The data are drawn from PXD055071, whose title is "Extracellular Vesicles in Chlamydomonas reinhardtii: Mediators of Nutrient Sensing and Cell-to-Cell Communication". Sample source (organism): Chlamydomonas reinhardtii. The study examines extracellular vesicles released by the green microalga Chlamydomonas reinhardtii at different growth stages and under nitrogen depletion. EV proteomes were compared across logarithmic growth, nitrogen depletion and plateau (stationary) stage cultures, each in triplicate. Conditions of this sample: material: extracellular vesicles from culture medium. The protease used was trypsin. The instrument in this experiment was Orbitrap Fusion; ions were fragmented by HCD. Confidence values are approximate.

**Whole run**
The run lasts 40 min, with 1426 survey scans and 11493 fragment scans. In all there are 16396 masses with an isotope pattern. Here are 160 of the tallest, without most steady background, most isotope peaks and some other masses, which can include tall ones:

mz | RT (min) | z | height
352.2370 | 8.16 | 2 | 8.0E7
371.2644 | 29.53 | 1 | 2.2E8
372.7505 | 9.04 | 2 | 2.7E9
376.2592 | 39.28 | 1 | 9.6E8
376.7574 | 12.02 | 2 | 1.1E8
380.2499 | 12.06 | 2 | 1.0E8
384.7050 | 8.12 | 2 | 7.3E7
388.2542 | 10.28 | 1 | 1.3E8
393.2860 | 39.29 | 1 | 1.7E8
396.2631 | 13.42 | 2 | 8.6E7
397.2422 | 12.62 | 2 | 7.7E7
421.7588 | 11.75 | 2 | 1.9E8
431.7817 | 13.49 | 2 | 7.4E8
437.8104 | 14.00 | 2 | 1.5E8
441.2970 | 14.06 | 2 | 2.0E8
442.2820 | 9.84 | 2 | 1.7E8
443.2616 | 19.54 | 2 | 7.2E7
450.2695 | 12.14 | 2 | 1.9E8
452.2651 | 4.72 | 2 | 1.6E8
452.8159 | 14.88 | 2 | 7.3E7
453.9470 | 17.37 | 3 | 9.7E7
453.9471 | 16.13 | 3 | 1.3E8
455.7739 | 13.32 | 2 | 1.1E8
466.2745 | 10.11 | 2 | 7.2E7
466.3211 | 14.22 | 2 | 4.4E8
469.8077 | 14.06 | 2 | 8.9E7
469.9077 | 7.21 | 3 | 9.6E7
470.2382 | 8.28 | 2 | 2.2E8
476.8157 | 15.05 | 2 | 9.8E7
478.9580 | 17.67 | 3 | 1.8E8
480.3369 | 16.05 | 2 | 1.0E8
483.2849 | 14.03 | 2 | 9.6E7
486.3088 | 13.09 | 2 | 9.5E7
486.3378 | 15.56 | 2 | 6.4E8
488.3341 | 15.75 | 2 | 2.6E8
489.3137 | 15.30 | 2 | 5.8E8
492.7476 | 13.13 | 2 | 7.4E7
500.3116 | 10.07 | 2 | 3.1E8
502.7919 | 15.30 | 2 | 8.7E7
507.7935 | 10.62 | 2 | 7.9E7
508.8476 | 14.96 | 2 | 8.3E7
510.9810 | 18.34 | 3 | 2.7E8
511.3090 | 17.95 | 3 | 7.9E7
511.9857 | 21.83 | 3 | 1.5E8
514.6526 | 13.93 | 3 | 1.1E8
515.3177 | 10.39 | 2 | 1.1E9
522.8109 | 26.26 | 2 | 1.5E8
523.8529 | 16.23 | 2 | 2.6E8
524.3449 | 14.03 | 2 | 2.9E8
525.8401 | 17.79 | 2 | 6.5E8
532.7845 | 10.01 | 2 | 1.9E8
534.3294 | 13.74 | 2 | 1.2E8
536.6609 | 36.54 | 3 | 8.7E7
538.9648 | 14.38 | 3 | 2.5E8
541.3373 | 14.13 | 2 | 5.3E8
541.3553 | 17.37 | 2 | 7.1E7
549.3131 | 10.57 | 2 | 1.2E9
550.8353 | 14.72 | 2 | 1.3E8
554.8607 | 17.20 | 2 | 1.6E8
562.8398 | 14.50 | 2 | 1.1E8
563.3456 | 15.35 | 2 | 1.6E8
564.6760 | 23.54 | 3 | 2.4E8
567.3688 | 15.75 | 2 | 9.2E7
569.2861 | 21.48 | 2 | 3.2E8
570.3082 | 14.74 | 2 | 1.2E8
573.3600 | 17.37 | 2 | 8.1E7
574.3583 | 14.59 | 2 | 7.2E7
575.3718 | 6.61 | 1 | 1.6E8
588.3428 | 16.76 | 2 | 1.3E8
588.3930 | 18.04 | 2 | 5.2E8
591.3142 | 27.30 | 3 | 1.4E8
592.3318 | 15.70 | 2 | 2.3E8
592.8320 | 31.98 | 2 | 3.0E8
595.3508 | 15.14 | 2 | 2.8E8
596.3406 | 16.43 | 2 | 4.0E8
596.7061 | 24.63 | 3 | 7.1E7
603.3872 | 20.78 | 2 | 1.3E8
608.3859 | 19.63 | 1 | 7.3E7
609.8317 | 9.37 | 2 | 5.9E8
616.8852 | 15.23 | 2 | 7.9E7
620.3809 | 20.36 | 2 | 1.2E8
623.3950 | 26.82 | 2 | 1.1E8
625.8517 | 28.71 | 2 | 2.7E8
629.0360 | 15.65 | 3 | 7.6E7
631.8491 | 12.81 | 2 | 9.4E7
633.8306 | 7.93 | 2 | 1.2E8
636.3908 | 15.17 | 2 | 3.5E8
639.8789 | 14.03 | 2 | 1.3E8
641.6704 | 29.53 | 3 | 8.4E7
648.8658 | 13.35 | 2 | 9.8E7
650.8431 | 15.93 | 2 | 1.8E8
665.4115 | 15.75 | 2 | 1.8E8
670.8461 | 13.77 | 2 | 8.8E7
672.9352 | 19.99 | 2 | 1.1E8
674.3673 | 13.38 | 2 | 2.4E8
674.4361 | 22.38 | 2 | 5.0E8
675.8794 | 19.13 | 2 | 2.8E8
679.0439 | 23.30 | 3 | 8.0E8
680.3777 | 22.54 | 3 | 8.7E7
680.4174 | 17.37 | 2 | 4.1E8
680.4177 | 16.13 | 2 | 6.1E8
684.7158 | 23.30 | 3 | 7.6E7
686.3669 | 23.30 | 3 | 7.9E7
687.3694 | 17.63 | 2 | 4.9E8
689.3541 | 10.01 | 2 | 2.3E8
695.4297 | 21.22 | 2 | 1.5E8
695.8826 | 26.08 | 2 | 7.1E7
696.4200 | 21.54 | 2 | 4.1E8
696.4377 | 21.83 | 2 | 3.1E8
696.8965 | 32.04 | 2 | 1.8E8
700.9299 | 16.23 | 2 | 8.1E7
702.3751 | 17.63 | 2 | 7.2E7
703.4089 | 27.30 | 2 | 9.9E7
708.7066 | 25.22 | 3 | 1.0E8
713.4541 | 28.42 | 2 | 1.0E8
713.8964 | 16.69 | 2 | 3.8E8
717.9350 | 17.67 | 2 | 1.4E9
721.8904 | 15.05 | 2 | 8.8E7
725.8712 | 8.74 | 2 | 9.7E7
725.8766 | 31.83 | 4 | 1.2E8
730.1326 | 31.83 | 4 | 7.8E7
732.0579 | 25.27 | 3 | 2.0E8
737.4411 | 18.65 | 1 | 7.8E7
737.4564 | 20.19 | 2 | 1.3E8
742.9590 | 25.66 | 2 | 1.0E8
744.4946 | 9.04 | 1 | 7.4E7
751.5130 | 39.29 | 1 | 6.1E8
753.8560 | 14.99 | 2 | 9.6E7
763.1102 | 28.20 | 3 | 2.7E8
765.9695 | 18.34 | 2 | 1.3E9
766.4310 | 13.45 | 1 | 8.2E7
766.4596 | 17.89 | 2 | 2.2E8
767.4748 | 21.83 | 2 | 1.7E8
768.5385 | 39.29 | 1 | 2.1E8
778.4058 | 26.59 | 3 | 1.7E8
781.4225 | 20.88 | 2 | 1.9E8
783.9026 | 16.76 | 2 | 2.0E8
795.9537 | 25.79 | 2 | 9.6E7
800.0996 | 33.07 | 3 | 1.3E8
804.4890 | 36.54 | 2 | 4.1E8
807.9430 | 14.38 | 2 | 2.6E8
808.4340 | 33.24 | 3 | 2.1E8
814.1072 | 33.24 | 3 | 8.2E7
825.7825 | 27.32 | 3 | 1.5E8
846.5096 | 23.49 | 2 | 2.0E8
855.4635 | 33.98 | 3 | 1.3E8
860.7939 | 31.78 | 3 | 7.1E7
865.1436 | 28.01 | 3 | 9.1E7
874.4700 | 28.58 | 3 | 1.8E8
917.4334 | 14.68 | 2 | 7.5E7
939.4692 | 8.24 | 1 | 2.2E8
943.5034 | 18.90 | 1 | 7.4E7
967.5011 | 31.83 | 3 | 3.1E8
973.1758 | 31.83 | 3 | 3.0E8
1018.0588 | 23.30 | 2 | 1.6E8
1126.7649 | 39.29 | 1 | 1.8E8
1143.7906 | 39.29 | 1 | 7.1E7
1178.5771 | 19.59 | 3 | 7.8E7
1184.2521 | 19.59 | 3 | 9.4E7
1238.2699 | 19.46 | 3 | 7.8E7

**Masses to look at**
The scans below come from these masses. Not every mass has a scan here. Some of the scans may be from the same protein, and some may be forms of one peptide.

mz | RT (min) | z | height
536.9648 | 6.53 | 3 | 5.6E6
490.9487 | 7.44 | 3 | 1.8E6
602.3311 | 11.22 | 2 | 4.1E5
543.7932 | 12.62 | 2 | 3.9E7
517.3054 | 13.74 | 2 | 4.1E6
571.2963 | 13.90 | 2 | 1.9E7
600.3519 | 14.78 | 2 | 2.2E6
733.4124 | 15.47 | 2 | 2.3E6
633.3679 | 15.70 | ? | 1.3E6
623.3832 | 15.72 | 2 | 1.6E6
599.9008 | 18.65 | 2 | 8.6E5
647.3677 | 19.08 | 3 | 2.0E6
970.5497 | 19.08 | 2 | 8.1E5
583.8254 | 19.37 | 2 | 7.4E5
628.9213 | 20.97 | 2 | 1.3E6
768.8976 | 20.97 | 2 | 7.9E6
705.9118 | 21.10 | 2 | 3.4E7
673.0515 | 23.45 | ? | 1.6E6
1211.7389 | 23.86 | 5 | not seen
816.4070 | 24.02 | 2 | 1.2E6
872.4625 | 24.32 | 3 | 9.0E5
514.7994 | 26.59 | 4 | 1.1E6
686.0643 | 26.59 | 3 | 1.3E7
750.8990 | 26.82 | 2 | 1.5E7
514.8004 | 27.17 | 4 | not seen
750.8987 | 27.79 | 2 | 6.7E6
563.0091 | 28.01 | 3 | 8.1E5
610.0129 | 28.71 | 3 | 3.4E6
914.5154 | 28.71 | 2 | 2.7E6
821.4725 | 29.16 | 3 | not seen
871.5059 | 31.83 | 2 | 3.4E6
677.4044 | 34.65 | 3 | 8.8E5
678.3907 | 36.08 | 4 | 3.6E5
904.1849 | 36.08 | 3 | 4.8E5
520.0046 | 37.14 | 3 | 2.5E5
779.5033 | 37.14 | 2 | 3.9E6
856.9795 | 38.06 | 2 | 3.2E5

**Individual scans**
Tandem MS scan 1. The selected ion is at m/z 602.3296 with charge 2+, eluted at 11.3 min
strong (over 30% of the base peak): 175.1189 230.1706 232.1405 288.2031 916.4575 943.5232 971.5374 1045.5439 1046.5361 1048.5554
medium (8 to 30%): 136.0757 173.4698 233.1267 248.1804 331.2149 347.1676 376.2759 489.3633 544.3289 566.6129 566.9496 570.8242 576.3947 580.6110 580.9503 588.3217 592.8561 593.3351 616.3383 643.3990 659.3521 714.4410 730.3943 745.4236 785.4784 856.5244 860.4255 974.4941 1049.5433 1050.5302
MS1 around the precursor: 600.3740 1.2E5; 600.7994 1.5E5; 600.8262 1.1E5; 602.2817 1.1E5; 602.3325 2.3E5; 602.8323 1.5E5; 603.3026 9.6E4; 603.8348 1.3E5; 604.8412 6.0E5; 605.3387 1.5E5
Assignments: 175.1189 = y1 | 288.2031 = y2 | 616.3383 = y6 | 331.2149 = b1 | 588.3217 = b4 | 659.3521 = b5 | 730.3943 = b6 | 916.4575 = b8 | 593.3351 = parent-H2O 2+ | 230.1706 = whole tag
Best candidate: [+229.1629]-TAADAAADIR (0.85); none of these (0.15)

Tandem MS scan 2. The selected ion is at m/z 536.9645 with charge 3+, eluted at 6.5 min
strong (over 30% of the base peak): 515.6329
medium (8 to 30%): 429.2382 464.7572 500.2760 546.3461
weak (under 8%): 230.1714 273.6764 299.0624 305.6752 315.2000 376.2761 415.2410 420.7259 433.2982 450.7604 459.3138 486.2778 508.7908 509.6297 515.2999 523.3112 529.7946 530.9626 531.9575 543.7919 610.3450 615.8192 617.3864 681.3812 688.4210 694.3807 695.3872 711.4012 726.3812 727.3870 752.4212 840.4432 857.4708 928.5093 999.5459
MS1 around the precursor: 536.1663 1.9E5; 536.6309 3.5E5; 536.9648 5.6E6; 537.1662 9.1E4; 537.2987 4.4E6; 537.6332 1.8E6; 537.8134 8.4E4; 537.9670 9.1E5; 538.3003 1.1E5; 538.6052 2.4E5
Assignments: 376.2761 = y1 | 523.3112 = y2 | 610.3450 = y3 | 305.6752 = y3 2+ | 681.3812 = y4 | 752.4212 = y5 | 857.4708 = b6 | 429.2382 = b6 2+ | 928.5093 = b7 | 464.7572 = b7 2+ | 999.5459 = b8 | 500.2760 = b8 2+ | 543.7919 = b9 2+ | 459.3138 = y2-CH4SO | 546.3461 = y3-CH4SO | 273.6764 = y3-CH4SO 2+ | 617.3864 = y4-CH4SO | 688.4210 = y5-CH4SO | 711.4012 = b5-NH3 | 840.4432 = b6-NH3 | 420.7259 = b6-NH3 2+ | 515.6329 = parent-CH4SO 3+ | 530.9626 = parent-H2O 3+ | 230.1714 = whole tag
Best candidate: [+229.1629]-RPSSAEAASM[+15.9949]K[+229.1629] (0.99)

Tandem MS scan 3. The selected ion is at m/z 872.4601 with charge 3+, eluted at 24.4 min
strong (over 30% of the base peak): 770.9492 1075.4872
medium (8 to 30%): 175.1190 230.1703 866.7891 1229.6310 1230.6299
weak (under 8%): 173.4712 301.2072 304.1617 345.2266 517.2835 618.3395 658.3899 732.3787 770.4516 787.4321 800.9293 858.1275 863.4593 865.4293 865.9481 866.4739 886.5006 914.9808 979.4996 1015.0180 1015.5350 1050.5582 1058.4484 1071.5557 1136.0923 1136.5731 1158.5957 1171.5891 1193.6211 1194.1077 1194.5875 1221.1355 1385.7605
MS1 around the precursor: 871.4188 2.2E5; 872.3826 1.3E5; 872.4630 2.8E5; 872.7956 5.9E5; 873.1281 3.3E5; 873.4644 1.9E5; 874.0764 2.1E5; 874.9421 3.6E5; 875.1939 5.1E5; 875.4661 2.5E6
Assignments: 175.1190 = y1 | 345.2266 = y3 | 658.3899 = y6 | 787.4321 = y7 | 886.5006 = y8 | 1015.5350 = y9 | 770.9492 = y12 2+ | 301.2072 = b1 | 517.2835 = b3 | 618.3395 = b4 | 732.3787 = b5 | 1075.4872 = b8 | 800.9293 = b11 2+ | 865.4293 = b12 2+ | 914.9808 = b13 2+ | 979.4996 = b14 2+ | 1015.0180 = b15 2+ | 1071.5557 = b16 2+ | 1136.0923 = b17 2+ | 1171.5891 = b18 2+ | 1221.1355 = b19 2+ | 1058.4484 = b8-NH3 | 866.4739 = parent-H2O 3+ | 866.7891 = parent-NH3 3+ | 230.1703 = whole tag
Best candidate: [+229.1629]-ASETNNNDPAK[+229.1629]EVEALEAVR (0.99)

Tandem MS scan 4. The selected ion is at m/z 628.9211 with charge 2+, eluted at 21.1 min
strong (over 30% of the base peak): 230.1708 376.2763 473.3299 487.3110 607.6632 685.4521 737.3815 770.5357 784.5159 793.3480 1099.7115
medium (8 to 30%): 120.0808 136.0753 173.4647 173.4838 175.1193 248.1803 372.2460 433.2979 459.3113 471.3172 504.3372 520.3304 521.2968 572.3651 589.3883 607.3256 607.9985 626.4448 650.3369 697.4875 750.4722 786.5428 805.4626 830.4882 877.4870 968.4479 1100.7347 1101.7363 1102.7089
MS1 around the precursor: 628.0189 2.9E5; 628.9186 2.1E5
Assignments: 376.2763 = y1 | 473.3299 = y2 | 572.3651 = b3 | 685.4521 = b4 | 784.5159 = b5 | 230.1708 = whole tag
Best candidate: [+229.1629]-ITQIVPK[+229.1629] (0.50); none of these (0.50)

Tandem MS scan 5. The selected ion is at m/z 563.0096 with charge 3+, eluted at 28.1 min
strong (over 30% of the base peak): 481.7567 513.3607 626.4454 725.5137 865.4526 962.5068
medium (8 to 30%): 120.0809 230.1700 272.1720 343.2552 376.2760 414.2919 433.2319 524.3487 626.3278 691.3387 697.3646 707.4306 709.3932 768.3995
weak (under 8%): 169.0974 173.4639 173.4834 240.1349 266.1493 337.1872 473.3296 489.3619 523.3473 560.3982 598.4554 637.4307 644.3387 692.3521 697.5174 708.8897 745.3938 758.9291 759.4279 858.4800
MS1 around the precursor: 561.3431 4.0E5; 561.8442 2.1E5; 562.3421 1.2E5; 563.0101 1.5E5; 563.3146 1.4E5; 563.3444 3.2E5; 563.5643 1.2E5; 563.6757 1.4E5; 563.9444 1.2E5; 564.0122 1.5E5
Assignments: 272.1720 = y2 | 626.3278 = y5 | 697.3646 = y6 | 768.3995 = y7 | 865.4526 = y8 | 433.2319 = y8 2+ | 962.5068 = y9 | 481.7567 = y9 2+ | 343.2552 = b1 | 414.2919 = b2 | 513.3607 = b3 | 626.4454 = b4 | 725.5137 = b5 | 697.5174 = a5 | 169.0974 = int PA | 240.1349 = int PAA | 266.1493 = int PPA | 337.1872 = int PPAA | 230.1700 = whole tag
Best candidate: [+229.1629]-LAVLVPPAAPQEPR (0.99)

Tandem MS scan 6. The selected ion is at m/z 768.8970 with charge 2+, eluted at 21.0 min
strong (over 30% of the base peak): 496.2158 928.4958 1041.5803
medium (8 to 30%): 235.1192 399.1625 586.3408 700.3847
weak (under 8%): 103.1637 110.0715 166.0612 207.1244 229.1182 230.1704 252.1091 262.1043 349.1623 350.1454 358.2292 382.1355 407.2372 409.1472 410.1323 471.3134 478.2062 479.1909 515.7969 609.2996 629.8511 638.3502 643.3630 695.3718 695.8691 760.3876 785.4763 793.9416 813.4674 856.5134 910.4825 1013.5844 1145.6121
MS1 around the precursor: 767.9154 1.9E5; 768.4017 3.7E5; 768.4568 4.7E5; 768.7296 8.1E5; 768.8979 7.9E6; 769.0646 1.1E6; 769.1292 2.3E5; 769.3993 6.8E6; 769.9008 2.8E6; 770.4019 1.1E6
Assignments: 262.1043 = y2 | 399.1625 = y3 | 496.2158 = y4 | 609.2996 = y5 | 358.2292 = b2 | 471.3134 = b3 | 586.3408 = b4 | 643.3630 = b5 | 700.3847 = b6 | 813.4674 = b7 | 928.4958 = b8 | 1041.5803 = b9 | 638.3502 = b11 2+ | 695.3718 = b12 2+ | 382.1355 = y3-NH3 | 478.2062 = y4-H2O | 479.1909 = y4-NH3 | 910.4825 = b8-H2O | 785.4763 = a7 | 1013.5844 = a9 | 760.3876 = parent-NH3 2+ | 207.1244 = int PH-CO | 229.1182 = int LD | 235.1192 = int PH | 252.1091 = int HN | 349.1623 = int PHN | 110.0715 = imm H | 230.1704 = whole tag | 695.8691 = b12 2+ 13C
Best candidate: [+229.1629]-GALDGGLDIPHNE (0.99)

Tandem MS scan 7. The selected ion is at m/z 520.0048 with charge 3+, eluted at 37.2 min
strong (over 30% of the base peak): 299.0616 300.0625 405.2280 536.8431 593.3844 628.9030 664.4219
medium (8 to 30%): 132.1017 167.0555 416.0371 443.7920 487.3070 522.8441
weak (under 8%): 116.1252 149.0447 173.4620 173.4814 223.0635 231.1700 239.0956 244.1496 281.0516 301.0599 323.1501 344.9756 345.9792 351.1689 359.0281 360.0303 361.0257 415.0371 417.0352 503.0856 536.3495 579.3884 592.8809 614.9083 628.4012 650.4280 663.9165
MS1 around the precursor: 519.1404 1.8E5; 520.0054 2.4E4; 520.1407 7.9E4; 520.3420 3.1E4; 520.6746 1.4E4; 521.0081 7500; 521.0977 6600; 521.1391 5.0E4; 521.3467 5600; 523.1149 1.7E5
Assignments: 132.1017 = y1 | 231.1700 = y2 | 443.7920 = b4 2+ | 487.3070 = b5 2+ | 536.8431 = b6 2+ | 593.3844 = b7 2+ | 628.9030 = b8 2+ | 664.4219 = b9 2+
Best candidate: [+229.1629]-AK[+229.1629]LDSVLAAVL (0.99)

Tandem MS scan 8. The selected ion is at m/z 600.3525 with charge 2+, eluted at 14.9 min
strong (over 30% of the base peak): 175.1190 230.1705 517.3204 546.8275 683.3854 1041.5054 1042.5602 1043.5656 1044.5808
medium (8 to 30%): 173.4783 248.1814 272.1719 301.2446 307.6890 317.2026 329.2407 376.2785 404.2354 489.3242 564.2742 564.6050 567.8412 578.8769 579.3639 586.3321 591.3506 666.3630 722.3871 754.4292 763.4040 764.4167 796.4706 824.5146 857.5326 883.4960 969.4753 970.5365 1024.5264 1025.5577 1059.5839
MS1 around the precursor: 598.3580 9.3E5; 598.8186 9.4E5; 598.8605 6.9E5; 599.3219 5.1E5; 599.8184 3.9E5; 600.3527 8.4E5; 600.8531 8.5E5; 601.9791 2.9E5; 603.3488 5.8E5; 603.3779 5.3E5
Assignments: 175.1190 = y1 | 586.3321 = y6 | 683.3854 = y7 | 796.4706 = y8 | 883.4960 = y9 | 317.2026 = b1 | 404.2354 = b2 | 517.3204 = b3 | 824.5146 = b6 | 666.3630 = y7-NH3 | 489.3242 = a3 | 591.3506 = parent-H2O 2+ | 230.1705 = whole tag
Best candidate: [+229.1629]-SSLPPIGGSR (0.99)

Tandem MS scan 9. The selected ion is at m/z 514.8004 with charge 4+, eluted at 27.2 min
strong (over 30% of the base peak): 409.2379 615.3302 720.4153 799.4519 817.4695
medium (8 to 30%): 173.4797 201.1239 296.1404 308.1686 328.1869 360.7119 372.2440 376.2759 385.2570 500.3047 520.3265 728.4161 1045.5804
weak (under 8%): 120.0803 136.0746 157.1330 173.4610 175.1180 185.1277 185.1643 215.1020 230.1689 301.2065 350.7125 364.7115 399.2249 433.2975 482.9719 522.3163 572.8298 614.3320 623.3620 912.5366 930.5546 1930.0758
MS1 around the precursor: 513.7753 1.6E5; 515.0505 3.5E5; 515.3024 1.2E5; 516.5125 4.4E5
Assignments: 175.1180 = y1 | 385.2570 = y3 | 522.3163 = y4 | 623.3620 = y5 | 720.4153 = y6 | 360.7119 = y6 2+ | 817.4695 = y7 | 409.2379 = y7 2+ | 930.5546 = y8 | 1045.5804 = y9 | 572.8298 = y10 2+ | 301.2065 = b1 | 372.2440 = b2 | 500.3047 = b3 | 615.3302 = b4 | 728.4161 = b5 | 799.4519 = b6 | 912.5366 = b7 | 157.1330 = int IA-CO | 185.1277 = int IA | 215.1020 = int VD | 328.1869 = int LVD | 399.2249 = int ALVD | 230.1689 = whole tag
Best candidate: [+229.1629]-AAQDIALVDLPPTHPIR (0.99)

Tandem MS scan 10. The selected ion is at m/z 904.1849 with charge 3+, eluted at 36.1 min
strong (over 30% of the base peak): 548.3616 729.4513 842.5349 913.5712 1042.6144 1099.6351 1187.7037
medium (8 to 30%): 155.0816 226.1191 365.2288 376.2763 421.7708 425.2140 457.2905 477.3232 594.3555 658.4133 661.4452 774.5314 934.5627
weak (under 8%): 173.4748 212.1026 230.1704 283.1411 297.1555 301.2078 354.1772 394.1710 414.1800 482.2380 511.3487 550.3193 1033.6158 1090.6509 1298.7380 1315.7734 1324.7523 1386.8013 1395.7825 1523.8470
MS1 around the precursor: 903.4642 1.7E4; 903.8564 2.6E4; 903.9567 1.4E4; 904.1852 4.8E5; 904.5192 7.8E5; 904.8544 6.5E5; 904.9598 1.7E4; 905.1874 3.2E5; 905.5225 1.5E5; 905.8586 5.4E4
Assignments: 376.2763 = y1 | 477.3232 = y2 | 548.3616 = y3 | 661.4452 = y4 | 774.5314 = y5 | 934.5627 = y6 | 1090.6509 = y8 | 1187.7037 = y9 | 594.3555 = y9 2+ | 1315.7734 = y10 | 1386.8013 = y11 | 301.2078 = b1 | 511.3487 = b3 | 658.4133 = b4 | 729.4513 = b5 | 842.5349 = b6 | 913.5712 = b7 | 1042.6144 = b8 | 1099.6351 = b9 | 1324.7523 = b12 | 1395.7825 = b13 | 1523.8470 = b14 | 1298.7380 = y10-NH3 | 155.0816 = int GP | 212.1026 = int GPG | 226.1191 = int QP | 283.1411 = int QPG | 297.1555 = int AQP | 354.1772 = int AQPG | 414.1800 = int PGVC[+57.0215] | 425.2140 = int PGAAQ | 230.1704 = whole tag
Best candidate: [+229.1629]-APLFAIAEGPGAAQPGVC[+57.0215]LLATK[+229.1629] (0.99)

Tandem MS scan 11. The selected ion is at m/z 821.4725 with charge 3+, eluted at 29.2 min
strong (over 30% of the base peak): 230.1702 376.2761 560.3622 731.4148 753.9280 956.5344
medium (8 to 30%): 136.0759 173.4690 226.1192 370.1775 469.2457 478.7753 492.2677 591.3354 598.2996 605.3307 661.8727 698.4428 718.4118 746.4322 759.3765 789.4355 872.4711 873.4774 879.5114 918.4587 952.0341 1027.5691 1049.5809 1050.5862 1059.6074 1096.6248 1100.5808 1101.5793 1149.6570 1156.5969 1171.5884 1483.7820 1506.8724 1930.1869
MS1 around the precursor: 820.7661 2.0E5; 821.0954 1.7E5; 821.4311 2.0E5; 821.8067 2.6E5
Assignments: 376.2761 = y1 | 560.3622 = y3 | 746.4322 = y5 | 478.7753 = y7 2+ | 1059.6074 = y18 2+ | 605.3307 = b9 2+ | 661.8727 = b10 2+ | 718.4118 = b11 2+ | 1506.8724 = b12 | 753.9280 = b12 2+ | 952.0341 = b16 2+ | 1050.5862 = y18-H2O 2+ | 230.1702 = whole tag
Best candidate: [+229.1629]-DPARPNSELLLAPLADPSK[+229.1629] (0.90)

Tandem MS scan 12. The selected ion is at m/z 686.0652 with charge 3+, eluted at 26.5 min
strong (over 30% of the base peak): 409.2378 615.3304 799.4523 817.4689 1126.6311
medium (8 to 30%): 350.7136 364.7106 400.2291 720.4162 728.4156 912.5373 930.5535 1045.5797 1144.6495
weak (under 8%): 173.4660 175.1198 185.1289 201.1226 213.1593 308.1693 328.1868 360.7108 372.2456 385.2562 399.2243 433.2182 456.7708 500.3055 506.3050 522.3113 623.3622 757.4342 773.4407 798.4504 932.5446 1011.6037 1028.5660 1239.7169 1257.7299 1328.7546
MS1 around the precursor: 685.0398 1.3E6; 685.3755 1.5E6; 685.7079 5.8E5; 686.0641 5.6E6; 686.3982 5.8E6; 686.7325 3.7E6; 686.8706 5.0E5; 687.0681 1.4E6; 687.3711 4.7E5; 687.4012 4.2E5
Same neutral mass as scan 9, at another charge. Shared peaks include scan 9's y4, y5, y6, y6 2+, y7, y7 2+, y8 and y9.
Assignments: 175.1198 = y1 | 385.2562 = y3 | 522.3113 = y4 | 623.3622 = y5 | 720.4162 = y6 | 360.7108 = y6 2+ | 817.4689 = y7 | 409.2378 = y7 2+ | 930.5535 = y8 | 1045.5797 = y9 | 1144.6495 = y10 | 1257.7299 = y11 | 372.2456 = b2 | 500.3055 = b3 | 615.3304 = b4 | 728.4156 = b5 | 799.4523 = b6 | 912.5373 = b7 | 1011.6037 = b8 | 1126.6311 = b9 | 1239.7169 = b10 | 400.2291 = y7-H2O 2+ | 456.7708 = y8-H2O 2+ | 185.1289 = int IA | 213.1593 = int LV | 328.1868 = int LVD | 399.2243 = int ALVD | 433.2182 = int PPTH
Best candidate: [+229.1629]-AAQDIALVDLPPTHPIR (0.99)

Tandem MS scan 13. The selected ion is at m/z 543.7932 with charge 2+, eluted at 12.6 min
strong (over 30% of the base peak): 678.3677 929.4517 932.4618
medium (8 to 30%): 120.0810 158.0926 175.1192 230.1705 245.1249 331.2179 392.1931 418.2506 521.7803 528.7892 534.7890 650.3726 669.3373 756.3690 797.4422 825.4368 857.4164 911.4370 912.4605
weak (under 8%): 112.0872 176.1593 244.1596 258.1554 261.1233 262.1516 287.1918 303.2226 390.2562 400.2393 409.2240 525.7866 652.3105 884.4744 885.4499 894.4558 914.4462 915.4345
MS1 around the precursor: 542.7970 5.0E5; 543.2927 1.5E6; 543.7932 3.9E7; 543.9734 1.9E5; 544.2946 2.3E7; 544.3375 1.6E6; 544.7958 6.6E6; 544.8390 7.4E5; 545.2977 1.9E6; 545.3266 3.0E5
Assignments: 175.1192 = y1 | 262.1516 = y2 | 409.2240 = y3 | 669.3373 = y5 | 756.3690 = y6 | 331.2179 = b1 | 418.2506 = b2 | 678.3677 = b4 | 825.4368 = b5 | 912.4605 = b6 | 158.0926 = y1-NH3 | 245.1249 = y2-NH3 | 392.1931 = y3-NH3 | 652.3105 = y5-NH3 | 400.2393 = b2-H2O | 894.4558 = b6-H2O | 303.2226 = a1 | 390.2562 = a2 | 650.3726 = a4 | 797.4422 = a5 | 884.4744 = a6 | 534.7890 = parent-H2O 2+ | 261.1233 = int PY | 112.0872 = imm R-NH3 | 120.0810 = imm F | 230.1705 = whole tag
Best candidate: [+229.1629]-TSPYFSR (0.95)

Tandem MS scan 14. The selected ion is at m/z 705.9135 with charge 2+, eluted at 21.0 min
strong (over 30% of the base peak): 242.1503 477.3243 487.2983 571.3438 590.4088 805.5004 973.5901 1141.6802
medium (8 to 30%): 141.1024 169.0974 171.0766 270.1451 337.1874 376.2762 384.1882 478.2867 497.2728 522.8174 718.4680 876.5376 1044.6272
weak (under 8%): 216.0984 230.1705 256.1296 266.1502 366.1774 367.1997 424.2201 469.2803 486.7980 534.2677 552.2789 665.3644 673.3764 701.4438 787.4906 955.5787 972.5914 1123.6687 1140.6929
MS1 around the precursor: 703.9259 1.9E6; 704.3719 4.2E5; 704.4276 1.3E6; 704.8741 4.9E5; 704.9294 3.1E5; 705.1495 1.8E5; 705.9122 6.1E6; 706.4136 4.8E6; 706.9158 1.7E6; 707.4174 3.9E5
Assignments: 376.2762 = y1 | 477.3243 = y2 | 590.4088 = y3 | 718.4680 = y4 | 805.5004 = y5 | 876.5376 = y6 | 973.5901 = y7 | 487.2983 = y7 2+ | 1044.6272 = y8 | 522.8174 = y8 2+ | 1141.6802 = y9 | 571.3438 = y9 2+ | 171.0766 = b2 | 270.1451 = b3 | 367.1997 = b4 | 701.4438 = y4-NH3 | 787.4906 = y5-H2O | 955.5787 = y7-H2O | 1123.6687 = y9-H2O | 242.1503 = a3 | 141.1024 = int PA-CO | 169.0974 = int PA | 216.0984 = int SQ | 256.1296 = int PAS | 266.1502 = int PAP | 337.1874 = int PAPA | 384.1882 = int PASQ | 424.2201 = int PAPAS | 497.2728 = int PASQL | 552.2789 = int PAPASQ | 230.1705 = whole tag
Best candidate: [+42.0106]-AGVPAPASQLTK[+229.1629] (0.99)

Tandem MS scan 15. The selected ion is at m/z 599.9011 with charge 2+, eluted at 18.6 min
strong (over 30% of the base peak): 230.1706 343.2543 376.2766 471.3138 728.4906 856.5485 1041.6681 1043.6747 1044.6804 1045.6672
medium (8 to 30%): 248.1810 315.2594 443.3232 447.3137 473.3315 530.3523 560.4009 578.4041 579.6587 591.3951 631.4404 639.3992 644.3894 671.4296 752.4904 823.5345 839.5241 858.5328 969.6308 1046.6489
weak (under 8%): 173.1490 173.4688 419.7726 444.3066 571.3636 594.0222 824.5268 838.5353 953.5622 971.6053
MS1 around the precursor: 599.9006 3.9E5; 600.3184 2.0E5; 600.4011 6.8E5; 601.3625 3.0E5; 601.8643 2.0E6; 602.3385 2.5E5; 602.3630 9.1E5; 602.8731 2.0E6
Assignments: 376.2766 = y1 | 447.3137 = y2 | 560.4009 = y3 | 631.4404 = y4 | 728.4906 = y5 | 856.5485 = y6 | 343.2543 = b1 | 471.3138 = b2 | 639.3992 = b4 | 752.4904 = b5 | 823.5345 = b6 | 839.5241 = y6-NH3 | 315.2594 = a1 | 443.3232 = a2 | 591.3951 = parent-NH3 2+ | 230.1706 = whole tag
Best candidate: [+229.1629]-IQPALAK[+229.1629] (0.99)

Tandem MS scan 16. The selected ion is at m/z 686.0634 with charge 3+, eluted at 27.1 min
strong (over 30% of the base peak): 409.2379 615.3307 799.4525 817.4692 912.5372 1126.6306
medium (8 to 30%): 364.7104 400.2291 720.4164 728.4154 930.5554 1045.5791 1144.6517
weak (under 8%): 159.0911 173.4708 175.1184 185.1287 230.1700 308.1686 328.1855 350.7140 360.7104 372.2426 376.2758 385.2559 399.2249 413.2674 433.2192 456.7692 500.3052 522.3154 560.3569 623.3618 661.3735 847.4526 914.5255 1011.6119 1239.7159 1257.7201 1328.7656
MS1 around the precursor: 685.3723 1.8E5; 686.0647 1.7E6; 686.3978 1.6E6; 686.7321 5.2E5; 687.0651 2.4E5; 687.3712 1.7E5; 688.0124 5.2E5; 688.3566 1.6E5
Same neutral mass as scan 9, in a different charge state and at about the same time. Recurring here: scan 9's y4, y5, y6, y6 2+, y7, y7 2+, y8 and y9.
Assignments: 175.1184 = y1 | 385.2559 = y3 | 522.3154 = y4 | 623.3618 = y5 | 720.4164 = y6 | 360.7104 = y6 2+ | 817.4692 = y7 | 409.2379 = y7 2+ | 930.5554 = y8 | 1045.5791 = y9 | 1144.6517 = y10 | 1328.7656 = y12 | 372.2426 = b2 | 500.3052 = b3 | 615.3307 = b4 | 728.4154 = b5 | 799.4525 = b6 | 912.5372 = b7 | 1011.6119 = b8 | 1126.6306 = b9 | 1239.7159 = b10 | 400.2291 = y7-H2O 2+ | 185.1287 = int IA | 328.1855 = int LVD | 399.2249 = int ALVD | 433.2192 = int PPTH | 230.1700 = whole tag
Best candidate: [+229.1629]-AAQDIALVDLPPTHPIR (0.99)

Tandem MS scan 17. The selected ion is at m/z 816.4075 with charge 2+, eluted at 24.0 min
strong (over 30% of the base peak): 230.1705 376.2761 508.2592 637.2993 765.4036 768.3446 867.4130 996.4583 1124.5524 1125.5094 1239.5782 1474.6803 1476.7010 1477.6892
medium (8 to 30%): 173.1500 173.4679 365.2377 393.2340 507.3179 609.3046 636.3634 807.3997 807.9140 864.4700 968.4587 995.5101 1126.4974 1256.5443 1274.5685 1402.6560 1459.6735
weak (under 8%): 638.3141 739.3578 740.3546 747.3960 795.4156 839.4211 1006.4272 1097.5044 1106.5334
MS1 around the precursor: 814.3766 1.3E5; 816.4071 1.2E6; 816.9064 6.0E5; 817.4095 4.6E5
Assignments: 376.2761 = y1 | 507.3179 = y2 | 636.3634 = y3 | 765.4036 = y4 | 864.4700 = y5 | 995.5101 = y6 | 1124.5524 = y7 | 1239.5782 = y8 | 393.2340 = b1 | 508.2592 = b2 | 637.2993 = b3 | 768.3446 = b4 | 867.4130 = b5 | 996.4583 = b6 | 1125.5094 = b7 | 1256.5443 = b8 | 747.3960 = y4-H2O | 1106.5334 = y7-H2O | 365.2377 = a1 | 609.3046 = a3 | 740.3546 = a4 | 839.4211 = a5 | 968.4587 = a6 | 1097.5044 = a7 | 807.3997 = parent-H2O 2+ | 230.1705 = whole tag
Best candidate: [+229.1629]-YDEMVEEMK[+229.1629] (0.99)

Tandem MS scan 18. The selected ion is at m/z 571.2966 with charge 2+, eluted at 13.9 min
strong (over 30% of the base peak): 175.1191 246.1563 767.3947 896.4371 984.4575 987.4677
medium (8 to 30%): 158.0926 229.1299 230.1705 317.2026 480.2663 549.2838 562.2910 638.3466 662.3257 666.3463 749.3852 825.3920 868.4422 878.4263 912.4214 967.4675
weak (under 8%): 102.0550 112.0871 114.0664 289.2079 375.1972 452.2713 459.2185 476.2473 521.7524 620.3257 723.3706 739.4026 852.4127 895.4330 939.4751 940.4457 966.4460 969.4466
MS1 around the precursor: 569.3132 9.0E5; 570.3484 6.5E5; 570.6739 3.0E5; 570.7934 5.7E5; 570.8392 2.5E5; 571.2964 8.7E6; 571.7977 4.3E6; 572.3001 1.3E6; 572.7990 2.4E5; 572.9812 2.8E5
Assignments: 175.1191 = y1 | 246.1563 = y2 | 375.1972 = y3 | 476.2473 = y4 | 662.3257 = y5 | 825.3920 = y6 | 317.2026 = b1 | 480.2663 = b2 | 666.3463 = b3 | 767.3947 = b4 | 896.4371 = b5 | 967.4675 = b6 | 158.0926 = y1-NH3 | 229.1299 = y2-NH3 | 459.2185 = y4-NH3 | 749.3852 = b4-H2O | 878.4263 = b5-H2O | 289.2079 = a1 | 452.2713 = a2 | 638.3466 = a3 | 739.4026 = a4 | 868.4422 = a5 | 939.4751 = a6 | 562.2910 = parent-H2O 2+ | 102.0550 = imm E | 112.0871 = imm R-NH3 | 230.1705 = whole tag
Best candidate: [+229.1629]-SYWTEAR (0.99)

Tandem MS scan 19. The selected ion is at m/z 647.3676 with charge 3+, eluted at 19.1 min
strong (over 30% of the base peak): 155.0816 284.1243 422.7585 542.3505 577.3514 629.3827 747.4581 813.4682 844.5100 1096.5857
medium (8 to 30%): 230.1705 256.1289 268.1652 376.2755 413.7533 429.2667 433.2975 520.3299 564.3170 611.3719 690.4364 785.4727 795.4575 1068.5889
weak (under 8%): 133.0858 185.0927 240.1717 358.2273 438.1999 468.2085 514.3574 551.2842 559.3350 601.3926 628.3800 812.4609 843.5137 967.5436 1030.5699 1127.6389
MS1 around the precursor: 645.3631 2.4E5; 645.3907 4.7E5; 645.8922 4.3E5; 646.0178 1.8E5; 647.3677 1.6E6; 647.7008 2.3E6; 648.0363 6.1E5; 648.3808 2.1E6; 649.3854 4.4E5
Assignments: 376.2755 = y1 | 433.2975 = y2 | 520.3299 = y3 | 577.3514 = y4 | 690.4364 = y5 | 747.4581 = y6 | 844.5100 = y7 | 422.7585 = y7 2+ | 1030.5699 = y9 | 564.3170 = y10 2+ | 358.2273 = b2 | 429.2667 = b3 | 542.3505 = b4 | 629.3827 = b5 | 813.4682 = b7 | 967.5436 = b9 | 1096.5857 = b10 | 559.3350 = y4-H2O | 413.7533 = y7-H2O 2+ | 611.3719 = b5-H2O | 795.4575 = b7-H2O | 514.3574 = a4 | 785.4727 = a7 | 1068.5889 = a10 | 155.0816 = int PG | 185.0927 = int SP | 268.1652 = int PGL | 284.1243 = int PGE | 438.1999 = int PGEPG | 468.2085 = int PSPGE | 551.2842 = int PGEPGL | 230.1705 = whole tag
Best candidate: [+229.1629]-GAALSPSPGEPGLGSGK[+229.1629] (0.99)

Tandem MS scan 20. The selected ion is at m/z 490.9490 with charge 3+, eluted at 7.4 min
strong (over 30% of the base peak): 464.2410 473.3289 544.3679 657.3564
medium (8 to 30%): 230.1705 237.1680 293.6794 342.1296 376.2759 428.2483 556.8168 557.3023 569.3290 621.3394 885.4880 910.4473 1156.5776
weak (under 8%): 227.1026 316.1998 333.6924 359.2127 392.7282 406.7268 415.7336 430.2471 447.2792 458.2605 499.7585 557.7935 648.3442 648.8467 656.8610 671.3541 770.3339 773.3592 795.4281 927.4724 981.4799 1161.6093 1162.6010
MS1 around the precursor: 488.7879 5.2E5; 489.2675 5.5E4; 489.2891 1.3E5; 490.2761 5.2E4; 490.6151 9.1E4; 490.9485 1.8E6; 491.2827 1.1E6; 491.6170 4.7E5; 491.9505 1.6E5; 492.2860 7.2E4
Assignments: 376.2759 = y1 | 473.3289 = y2 | 237.1680 = y2 2+ | 544.3679 = y3 | 885.4880 = y6 | 556.8168 = y8 2+ | 359.2127 = b1 | 430.2471 = b2 | 293.6794 = b3 2+ | 406.7268 = b5 2+ | 927.4724 = b6 | 464.2410 = b6 2+ | 499.7585 = b7 2+ | 569.3290 = b3-NH3 | 333.6924 = b4-NH3 2+ | 910.4473 = b6-NH3 | 981.4799 = b7-NH3 | 227.1026 = int PE | 342.1296 = int PED | 230.1705 = whole tag
Best candidate: [+229.1629]-EARPEDAPK[+229.1629] (0.99)

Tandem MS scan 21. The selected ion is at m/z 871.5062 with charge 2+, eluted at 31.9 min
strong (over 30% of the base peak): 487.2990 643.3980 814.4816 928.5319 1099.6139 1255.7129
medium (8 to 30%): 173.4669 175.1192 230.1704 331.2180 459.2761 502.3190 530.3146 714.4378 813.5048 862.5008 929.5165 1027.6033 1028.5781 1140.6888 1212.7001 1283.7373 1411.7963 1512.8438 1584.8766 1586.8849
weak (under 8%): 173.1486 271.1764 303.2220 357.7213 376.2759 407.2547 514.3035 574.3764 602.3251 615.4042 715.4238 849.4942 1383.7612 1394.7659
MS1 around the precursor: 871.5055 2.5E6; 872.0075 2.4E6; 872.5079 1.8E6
Assignments: 175.1192 = y1 | 487.2990 = y5 | 602.3251 = y6 | 814.4816 = y8 | 929.5165 = y9 | 1028.5781 = y10 | 1099.6139 = y11 | 1212.7001 = y12 | 1283.7373 = y13 | 1411.7963 = y14 | 331.2180 = b1 | 459.2761 = b2 | 530.3146 = b3 | 643.3980 = b4 | 714.4378 = b5 | 813.5048 = b6 | 928.5319 = b7 | 1027.6033 = b8 | 1140.6888 = b9 | 1255.7129 = b10 | 1383.7612 = b12 | 271.1764 = y2-NH3 | 1394.7659 = y14-NH3 | 303.2220 = a1 | 502.3190 = a3 | 615.4042 = a4 | 862.5008 = parent-H2O 2+ | 230.1704 = whole tag
Best candidate: [+229.1629]-TQALAVDVLDAGALR (0.99)

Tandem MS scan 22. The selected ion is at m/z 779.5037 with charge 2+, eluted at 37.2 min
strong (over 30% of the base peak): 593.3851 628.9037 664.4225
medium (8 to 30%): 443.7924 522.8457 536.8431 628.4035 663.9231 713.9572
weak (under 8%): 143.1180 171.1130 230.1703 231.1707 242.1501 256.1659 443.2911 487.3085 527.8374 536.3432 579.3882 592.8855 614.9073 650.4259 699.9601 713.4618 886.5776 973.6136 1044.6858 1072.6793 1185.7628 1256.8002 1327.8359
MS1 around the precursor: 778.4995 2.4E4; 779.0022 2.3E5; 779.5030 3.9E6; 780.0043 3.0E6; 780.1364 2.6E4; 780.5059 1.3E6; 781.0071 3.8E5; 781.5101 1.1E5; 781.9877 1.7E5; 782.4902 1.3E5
Same neutral mass as scan 7, in a different charge state and at about the same time. Shared peaks include scan 7's b5 2+, b6 2+, b7 2+, b8 2+, b9 2+ and y2.
Assignments: 231.1707 = y2 | 886.5776 = b4 | 973.6136 = b5 | 487.3085 = b5 2+ | 1072.6793 = b6 | 536.8431 = b6 2+ | 1185.7628 = b7 | 593.3851 = b7 2+ | 1256.8002 = b8 | 628.9037 = b8 2+ | 1327.8359 = b9 | 664.4225 = b9 2+ | 713.9572 = b10 2+ | 527.8374 = b6-H2O 2+ | 1044.6858 = a6 | 143.1180 = int AV-CO | 171.1130 = int AV | 242.1501 = int AAV | 256.1659 = int LAA | 230.1703 = whole tag
Best candidate: [+229.1629]-AK[+229.1629]LDSVLAAVL (0.99)

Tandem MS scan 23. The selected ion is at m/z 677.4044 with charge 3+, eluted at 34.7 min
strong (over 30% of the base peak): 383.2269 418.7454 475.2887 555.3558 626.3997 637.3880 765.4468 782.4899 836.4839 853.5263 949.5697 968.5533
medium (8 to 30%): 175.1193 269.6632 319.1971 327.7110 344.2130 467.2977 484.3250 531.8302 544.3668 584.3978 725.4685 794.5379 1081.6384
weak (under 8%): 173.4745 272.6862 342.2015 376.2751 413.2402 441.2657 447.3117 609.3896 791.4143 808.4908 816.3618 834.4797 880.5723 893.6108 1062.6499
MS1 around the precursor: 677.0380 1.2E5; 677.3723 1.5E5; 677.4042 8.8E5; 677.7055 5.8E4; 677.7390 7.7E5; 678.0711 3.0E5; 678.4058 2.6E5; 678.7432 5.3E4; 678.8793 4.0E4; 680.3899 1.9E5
Assignments: 175.1193 = y1 | 484.3250 = y4 | 626.3997 = y6 | 725.4685 = y7 | 782.4899 = y8 | 853.5263 = y9 | 968.5533 = y10 | 1081.6384 = y11 | 344.2130 = b1 | 441.2657 = b2 | 637.3880 = b4 | 765.4468 = b5 | 836.4839 = b6 | 949.5697 = b7 | 1062.6499 = b8 | 467.2977 = y4-NH3 | 609.3896 = a4 | 808.4908 = a6 | 342.2015 = int LLD | 413.2402 = int ALLD
Best candidate: [+229.1629]-NPPVQALLDAGVAAPLVR (0.99)

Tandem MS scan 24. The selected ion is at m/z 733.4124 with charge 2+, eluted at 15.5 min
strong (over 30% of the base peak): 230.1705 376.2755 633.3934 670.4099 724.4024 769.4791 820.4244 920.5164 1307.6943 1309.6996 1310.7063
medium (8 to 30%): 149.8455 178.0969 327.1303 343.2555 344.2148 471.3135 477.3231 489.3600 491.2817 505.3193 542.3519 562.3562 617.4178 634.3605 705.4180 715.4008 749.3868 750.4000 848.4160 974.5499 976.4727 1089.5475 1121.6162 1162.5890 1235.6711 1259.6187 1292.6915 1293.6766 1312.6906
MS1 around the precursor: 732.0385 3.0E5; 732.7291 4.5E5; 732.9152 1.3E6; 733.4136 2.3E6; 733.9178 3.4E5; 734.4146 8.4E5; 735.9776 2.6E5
Assignments: 376.2755 = y1 | 489.3600 = y2 | 617.4178 = y3 | 974.5499 = y6 | 1121.6162 = y7 | 344.2148 = b1 | 491.2817 = b2 | 848.4160 = b5 | 976.4727 = b6 | 1089.5475 = b7 | 724.4024 = parent-NH3 2+ | 230.1705 = whole tag
Best candidate: [+229.1629]-NFNNEQLK[+229.1629] isolated at M+1 (0.90)

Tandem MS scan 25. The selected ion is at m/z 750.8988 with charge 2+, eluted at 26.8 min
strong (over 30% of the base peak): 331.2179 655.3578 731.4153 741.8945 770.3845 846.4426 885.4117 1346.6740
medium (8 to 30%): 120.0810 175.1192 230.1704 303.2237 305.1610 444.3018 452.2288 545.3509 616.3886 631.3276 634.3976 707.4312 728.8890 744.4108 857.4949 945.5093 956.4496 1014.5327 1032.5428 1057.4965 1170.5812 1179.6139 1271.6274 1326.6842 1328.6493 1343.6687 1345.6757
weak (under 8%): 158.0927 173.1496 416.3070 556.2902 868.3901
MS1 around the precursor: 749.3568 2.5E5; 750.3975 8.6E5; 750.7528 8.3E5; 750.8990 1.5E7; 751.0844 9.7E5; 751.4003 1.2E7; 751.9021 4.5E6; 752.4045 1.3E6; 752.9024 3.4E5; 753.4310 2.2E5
Assignments: 175.1192 = y1 | 556.2902 = y4 | 655.3578 = y5 | 770.3845 = y6 | 885.4117 = y7 | 956.4496 = y8 | 1057.4965 = y9 | 1170.5812 = y10 | 331.2179 = b1 | 444.3018 = b2 | 545.3509 = b3 | 616.3886 = b4 | 731.4153 = b5 | 846.4426 = b6 | 945.5093 = b7 | 1032.5428 = b8 | 1179.6139 = b9 | 1326.6842 = b10 | 158.0927 = y1-NH3 | 305.1610 = y2-NH3 | 452.2288 = y3-NH3 | 868.3901 = y7-NH3 | 1014.5327 = b8-H2O | 303.2237 = a1 | 416.3070 = a2 | 741.8945 = parent-H2O 2+ | 120.0810 = imm F | 230.1704 = whole tag
Best candidate: [+229.1629]-TLTAN[+0.9840]DVSFFR (0.99)

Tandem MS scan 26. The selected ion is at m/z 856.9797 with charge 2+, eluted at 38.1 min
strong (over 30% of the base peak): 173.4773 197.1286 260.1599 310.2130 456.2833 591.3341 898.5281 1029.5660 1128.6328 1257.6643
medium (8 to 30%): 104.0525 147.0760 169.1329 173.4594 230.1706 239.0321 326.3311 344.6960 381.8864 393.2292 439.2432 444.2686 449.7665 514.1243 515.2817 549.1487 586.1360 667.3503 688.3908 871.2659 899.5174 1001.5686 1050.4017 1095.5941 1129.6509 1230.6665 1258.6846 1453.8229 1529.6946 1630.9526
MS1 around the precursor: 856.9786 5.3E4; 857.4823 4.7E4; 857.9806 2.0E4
Assignments: 147.0760 = y1 | 260.1599 = y2 | 456.2833 = y4 | 444.2686 = b2 | 591.3341 = b3 | 688.3908 = b4 | 898.5281 = b6 | 1029.5660 = b7 | 1128.6328 = b8 | 1257.6643 = b9 | 1453.8229 = b11 | 1001.5686 = a7 | 169.1329 = int PV-CO | 197.1286 = int PV | 310.2130 = int PVL | 667.3503 = int PPLMVE | 104.0525 = imm M | 230.1706 = whole tag
Best candidate: [+229.1629]-VDFPPLMVEPVLQ (0.99)

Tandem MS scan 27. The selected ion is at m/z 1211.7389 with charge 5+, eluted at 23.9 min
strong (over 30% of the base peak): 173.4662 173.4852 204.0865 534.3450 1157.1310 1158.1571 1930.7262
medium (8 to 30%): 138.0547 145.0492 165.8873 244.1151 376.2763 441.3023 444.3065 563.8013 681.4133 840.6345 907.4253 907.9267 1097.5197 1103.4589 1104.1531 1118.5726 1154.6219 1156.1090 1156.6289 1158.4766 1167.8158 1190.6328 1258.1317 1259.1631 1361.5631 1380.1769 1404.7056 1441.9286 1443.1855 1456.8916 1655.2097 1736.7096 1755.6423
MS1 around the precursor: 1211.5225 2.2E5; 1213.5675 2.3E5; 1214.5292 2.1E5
Assignments: no ion series assigned
Best candidate: no peptide assigned

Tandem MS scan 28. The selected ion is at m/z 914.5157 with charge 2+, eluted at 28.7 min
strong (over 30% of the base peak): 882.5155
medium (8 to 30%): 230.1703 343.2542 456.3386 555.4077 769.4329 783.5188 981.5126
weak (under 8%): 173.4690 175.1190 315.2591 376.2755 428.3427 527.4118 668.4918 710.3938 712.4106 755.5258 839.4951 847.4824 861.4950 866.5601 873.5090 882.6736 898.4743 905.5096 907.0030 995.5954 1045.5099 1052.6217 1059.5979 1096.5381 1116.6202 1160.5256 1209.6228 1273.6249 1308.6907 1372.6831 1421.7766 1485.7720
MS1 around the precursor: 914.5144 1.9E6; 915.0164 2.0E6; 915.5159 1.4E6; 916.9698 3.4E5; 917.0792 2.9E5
Assignments: 175.1190 = y1 | 712.4106 = y8 | 769.4329 = y9 | 898.4743 = y10 | 1045.5099 = y11 | 1273.6249 = y13 | 1372.6831 = y14 | 1485.7720 = y15 | 343.2542 = b1 | 456.3386 = b2 | 555.4077 = b3 | 668.4918 = b4 | 783.5188 = b5 | 1059.5979 = b7 | 1116.6202 = b8 | 981.5126 = y11-CH4SO | 1096.5381 = y12-CH4SO | 1209.6228 = y13-CH4SO | 1308.6907 = y14-CH4SO | 1421.7766 = y15-CH4SO | 866.5601 = b6-CH4SO | 995.5954 = b7-CH4SO | 1052.6217 = b8-CH4SO | 315.2591 = a1 | 428.3427 = a2 | 527.4118 = a3 | 755.5258 = a5 | 882.5155 = parent-CH4SO 2+ | 905.5096 = parent-H2O 2+ | 230.1703 = whole tag
Best candidate: [+229.1629]-LLVLDM[+15.9949]EGPGGGAVVR (0.99)

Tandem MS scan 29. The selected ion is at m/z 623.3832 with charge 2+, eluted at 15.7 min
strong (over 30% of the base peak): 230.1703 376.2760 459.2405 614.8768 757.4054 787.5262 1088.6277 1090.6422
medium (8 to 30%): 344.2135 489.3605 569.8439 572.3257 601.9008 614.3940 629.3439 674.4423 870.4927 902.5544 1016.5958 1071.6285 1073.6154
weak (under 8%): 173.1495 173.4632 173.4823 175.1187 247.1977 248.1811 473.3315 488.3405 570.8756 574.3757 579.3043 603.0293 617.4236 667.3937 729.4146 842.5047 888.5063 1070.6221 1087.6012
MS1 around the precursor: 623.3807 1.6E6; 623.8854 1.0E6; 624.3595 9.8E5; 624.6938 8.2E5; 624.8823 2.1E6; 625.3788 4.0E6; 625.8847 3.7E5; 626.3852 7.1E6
Assignments: 376.2760 = y1 | 489.3605 = y2 | 617.4236 = y3 | 674.4423 = y4 | 787.5262 = y5 | 902.5544 = y6 | 344.2135 = b1 | 459.2405 = b2 | 572.3257 = b3 | 629.3439 = b4 | 757.4054 = b5 | 870.4927 = b6 | 729.4146 = a5 | 230.1703 = whole tag
Best candidate: [+229.1629]-NDLGQIK[+229.1629] (0.95)

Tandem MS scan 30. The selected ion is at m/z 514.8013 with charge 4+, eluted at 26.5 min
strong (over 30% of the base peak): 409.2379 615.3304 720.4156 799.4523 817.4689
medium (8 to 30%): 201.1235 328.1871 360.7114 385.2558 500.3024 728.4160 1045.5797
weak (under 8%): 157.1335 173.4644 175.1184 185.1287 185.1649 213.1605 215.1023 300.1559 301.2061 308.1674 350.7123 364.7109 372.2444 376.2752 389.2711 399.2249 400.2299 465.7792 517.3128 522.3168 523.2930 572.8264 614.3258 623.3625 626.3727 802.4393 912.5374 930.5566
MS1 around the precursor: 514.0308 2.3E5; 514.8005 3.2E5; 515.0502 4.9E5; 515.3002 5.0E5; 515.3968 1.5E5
The same neutral mass as scan 12, at another charge and at about the same time. Shared peaks include scan 12's y4, y5, y6, y6 2+, y7, y7 2+, y8 and y9.
Assignments: 175.1184 = y1 | 385.2558 = y3 | 522.3168 = y4 | 623.3625 = y5 | 720.4156 = y6 | 360.7114 = y6 2+ | 817.4689 = y7 | 409.2379 = y7 2+ | 930.5566 = y8 | 465.7792 = y8 2+ | 1045.5797 = y9 | 523.2930 = y9 2+ | 572.8264 = y10 2+ | 301.2061 = b1 | 372.2444 = b2 | 500.3024 = b3 | 615.3304 = b4 | 728.4160 = b5 | 799.4523 = b6 | 912.5374 = b7 | 400.2299 = y7-H2O 2+ | 157.1335 = int IA-CO | 185.1287 = int IA | 185.1649 = int LV-CO | 213.1605 = int LV | 215.1023 = int VD | 300.1559 = int DIA | 328.1871 = int LVD | 399.2249 = int ALVD
Best candidate: [+229.1629]-AAQDIALVDLPPTHPIR (0.99)

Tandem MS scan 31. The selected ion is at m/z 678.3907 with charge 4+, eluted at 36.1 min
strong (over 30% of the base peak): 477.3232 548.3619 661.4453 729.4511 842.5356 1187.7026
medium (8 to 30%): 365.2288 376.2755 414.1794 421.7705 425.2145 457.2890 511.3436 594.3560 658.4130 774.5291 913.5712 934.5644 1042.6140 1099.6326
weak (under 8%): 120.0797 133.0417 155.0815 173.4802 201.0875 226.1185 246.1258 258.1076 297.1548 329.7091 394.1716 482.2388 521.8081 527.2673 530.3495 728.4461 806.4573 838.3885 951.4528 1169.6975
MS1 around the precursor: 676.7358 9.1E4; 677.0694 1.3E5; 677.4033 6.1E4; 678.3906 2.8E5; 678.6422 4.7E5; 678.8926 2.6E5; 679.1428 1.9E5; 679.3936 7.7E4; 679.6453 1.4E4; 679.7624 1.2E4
Same neutral mass as scan 10, at another charge and at about the same time. Recurring here: scan 10's y1, y2, y3, y4, y5, y6, y9 and y9 2+.
Assignments: 376.2755 = y1 | 477.3232 = y2 | 548.3619 = y3 | 661.4453 = y4 | 774.5291 = y5 | 934.5644 = y6 | 1187.7026 = y9 | 594.3560 = y9 2+ | 806.4573 = y14 2+ | 511.3436 = b3 | 658.4130 = b4 | 729.4511 = b5 | 842.5356 = b6 | 913.5712 = b7 | 1042.6140 = b8 | 1099.6326 = b9 | 530.3495 = y3-H2O | 1169.6975 = y9-H2O | 155.0815 = int GP | 201.0875 = int AE | 226.1185 = int QP | 258.1076 = int AEG | 297.1548 = int AQP | 414.1794 = int PGVC[+57.0215] | 425.2145 = int PGAAQ | 527.2673 = int PGVC[+57.0215]L | 120.0797 = imm F | 133.0417 = imm C(cam)
Best candidate: [+229.1629]-APLFAIAEGPGAAQPGVC[+57.0215]LLATK[+229.1629] (0.99)

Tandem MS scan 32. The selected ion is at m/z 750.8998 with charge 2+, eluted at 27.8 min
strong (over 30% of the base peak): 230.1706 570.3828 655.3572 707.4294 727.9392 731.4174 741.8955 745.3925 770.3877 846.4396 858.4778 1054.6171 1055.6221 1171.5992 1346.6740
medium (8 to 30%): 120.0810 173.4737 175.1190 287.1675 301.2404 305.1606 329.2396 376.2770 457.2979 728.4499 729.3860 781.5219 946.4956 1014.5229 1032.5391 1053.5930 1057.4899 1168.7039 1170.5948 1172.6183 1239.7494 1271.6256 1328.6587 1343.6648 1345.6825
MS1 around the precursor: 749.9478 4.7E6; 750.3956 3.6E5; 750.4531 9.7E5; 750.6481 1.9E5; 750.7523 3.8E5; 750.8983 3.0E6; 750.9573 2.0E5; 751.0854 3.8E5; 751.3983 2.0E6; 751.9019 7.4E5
Same precursor as scan 25. The peaks in common include scan 25's b5, b6, b8, y1, y5, y6, y9 and y10.
Assignments: 175.1190 = y1 | 655.3572 = y5 | 770.3877 = y6 | 1057.4899 = y9 | 1170.5948 = y10 | 731.4174 = b5 | 846.4396 = b6 | 1032.5391 = b8 | 305.1606 = y2-NH3 | 1014.5229 = b8-H2O | 741.8955 = parent-H2O 2+ | 120.0810 = imm F | 230.1706 = whole tag
Best candidate: [+229.1629]-TLTAN[+0.9840]DVSFFR (0.98)

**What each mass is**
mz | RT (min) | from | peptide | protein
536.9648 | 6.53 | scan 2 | [+229.1629]-RPSSAEAASM[+15.9949]K[+229.1629] | BTB domain-containing protein (A0A2K3DX97)
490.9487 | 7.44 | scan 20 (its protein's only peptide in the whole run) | [+229.1629]-EARPEDAPK[+229.1629] | Glycylpeptide N-tetradecanoyltransferase (A0A2K3DM01) (rests on one peptide)
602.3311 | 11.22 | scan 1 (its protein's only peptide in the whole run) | [+229.1629]-TAADAAADIR | Mce/MlaD domain-containing protein (A0A2K3CSB1) (rests on one peptide)
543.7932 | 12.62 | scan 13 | [+229.1629]-TSPYFSR | Large ribosomal subunit protein uL18 C-terminal eukaryotes domain-containing protein (A8HP55)
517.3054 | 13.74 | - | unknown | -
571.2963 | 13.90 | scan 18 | [+229.1629]-SYWTEAR | PSBQ
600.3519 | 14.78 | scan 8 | [+229.1629]-SSLPPIGGSR | Importin subunit alpha (A0A2K3E1G3)
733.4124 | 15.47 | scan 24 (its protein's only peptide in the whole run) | [+229.1629]-NFNNEQLK[+229.1629] isolated at M+1 | dxs (rests on one peptide)
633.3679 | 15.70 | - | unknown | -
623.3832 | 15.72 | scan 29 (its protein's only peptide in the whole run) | [+229.1629]-NDLGQIK[+229.1629] | Calmodulin (A0A2K3E512) (rests on one peptide)
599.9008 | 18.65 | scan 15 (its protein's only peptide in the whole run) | [+229.1629]-IQPALAK[+229.1629] | Nucleoside diphosphate kinase 6 (Q69B19) (rests on one peptide)
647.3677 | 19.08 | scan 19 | [+229.1629]-GAALSPSPGEPGLGSGK[+229.1629] | Importin subunit alpha (A0A2K3E1G3)
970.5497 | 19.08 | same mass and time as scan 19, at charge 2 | [+229.1629]-GAALSPSPGEPGLGSGK[+229.1629] | Importin subunit alpha (A0A2K3E1G3)
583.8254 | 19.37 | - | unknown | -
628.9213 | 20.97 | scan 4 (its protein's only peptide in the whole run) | [+229.1629]-ITQIVPK[+229.1629] (only a guess) | Adenine/guanine permease AZG1 (A0A2K3DMN4), if the peptide is right (rests on one peptide)
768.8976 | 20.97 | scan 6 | [+229.1629]-GALDGGLDIPHNE | Large ribosomal subunit protein uL18 C-terminal eukaryotes domain-containing protein (A8HP55)
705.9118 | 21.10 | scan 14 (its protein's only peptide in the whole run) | [+42.0106]-AGVPAPASQLTK[+229.1629] | PHOT (rests on one peptide)
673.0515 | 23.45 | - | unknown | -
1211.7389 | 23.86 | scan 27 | unknown | -
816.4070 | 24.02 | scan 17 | [+229.1629]-YDEMVEEMK[+229.1629] | 14-3-3-like protein (P52908)
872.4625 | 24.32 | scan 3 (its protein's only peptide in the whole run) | [+229.1629]-ASETNNNDPAK[+229.1629]EVEALEAVR | Protein kinase domain-containing protein (A0A2K3E4T2) (rests on one peptide)
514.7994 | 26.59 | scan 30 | [+229.1629]-AAQDIALVDLPPTHPIR | 14-3-3-like protein (P52908)
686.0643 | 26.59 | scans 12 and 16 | [+229.1629]-AAQDIALVDLPPTHPIR | 14-3-3-like protein (P52908)
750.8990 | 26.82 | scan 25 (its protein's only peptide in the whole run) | [+229.1629]-TLTAN[+0.9840]DVSFFR | Pherophorin domain-containing protein (A0A2K3D739) (rests on one peptide)
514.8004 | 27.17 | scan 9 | [+229.1629]-AAQDIALVDLPPTHPIR | 14-3-3-like protein (P52908)
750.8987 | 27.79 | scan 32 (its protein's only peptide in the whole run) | [+229.1629]-TLTAN[+0.9840]DVSFFR | Pherophorin domain-containing protein (A0A2K3D739) (rests on one peptide)
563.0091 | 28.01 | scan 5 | [+229.1629]-LAVLVPPAAPQEPR | Prolyl endopeptidase (A0A2K3CNQ9)
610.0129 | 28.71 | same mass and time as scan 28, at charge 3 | [+229.1629]-LLVLDM[+15.9949]EGPGGGAVVR | BTB domain-containing protein (A0A2K3DX97)
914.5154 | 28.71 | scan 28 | [+229.1629]-LLVLDM[+15.9949]EGPGGGAVVR | BTB domain-containing protein (A0A2K3DX97)
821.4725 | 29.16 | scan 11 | [+229.1629]-DPARPNSELLLAPLADPSK[+229.1629] | Prolyl endopeptidase (A0A2K3CNQ9)
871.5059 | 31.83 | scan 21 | [+229.1629]-TQALAVDVLDAGALR | Importin subunit alpha (A0A2K3E1G3)
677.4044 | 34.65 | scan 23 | [+229.1629]-NPPVQALLDAGVAAPLVR | Importin subunit alpha (A0A2K3E1G3)
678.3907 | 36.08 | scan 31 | [+229.1629]-APLFAIAEGPGAAQPGVC[+57.0215]LLATK[+229.1629] | BTB domain-containing protein (A0A2K3DX97)
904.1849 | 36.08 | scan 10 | [+229.1629]-APLFAIAEGPGAAQPGVC[+57.0215]LLATK[+229.1629] | BTB domain-containing protein (A0A2K3DX97)
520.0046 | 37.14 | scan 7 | [+229.1629]-AK[+229.1629]LDSVLAAVL | PSBQ
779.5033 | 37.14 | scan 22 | [+229.1629]-AK[+229.1629]LDSVLAAVL | PSBQ
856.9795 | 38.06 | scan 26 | [+229.1629]-VDFPPLMVEPVLQ | BTB domain-containing protein (A0A2K3DX97)

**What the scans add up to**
- Scans 2, 10, 26, 28 and 31: 4 peptides of BTB domain-containing protein (CHLRE_03g174200v5, A0A2K3DX97). These scans cover residues 73-95, 263-278, 354-364 and 451-463 of its 801 residues.
- Scans 5 and 11: 2 peptides of Prolyl endopeptidase (CHLRE_17g697650v5, A0A2K3CNQ9). These scans cover residues 101-114 and 405-423 of its 839 residues.
- Scans 6 and 13: 2 peptides of Large ribosomal subunit protein uL18 C-terminal eukaryotes domain-containing protein (CHLRE_14g621450v5, A8HP55). These scans cover residues 9-15 and 165-177 of its 293 residues.
- Scans 7, 18 and 22: 2 peptides of Oxygen-evolving enhancer protein 3, chloroplastic (PSBQ, P12852). These scans cover residues 119-125 and 189-199 of its 199 residues.
- Scans 8, 19, 21 and 23: 4 peptides of Importin subunit alpha (CHLRE_02g094350v5, A0A2K3E1G3). These scans cover residues 10-26, 164-173, 263-280 and 374-388 of its 721 residues.
- Scans 9, 12, 16, 17 and 30: 2 peptides of 14-3-3-like protein (P52908). These scans cover residues 21-29 and 157-173 of its 259 residues.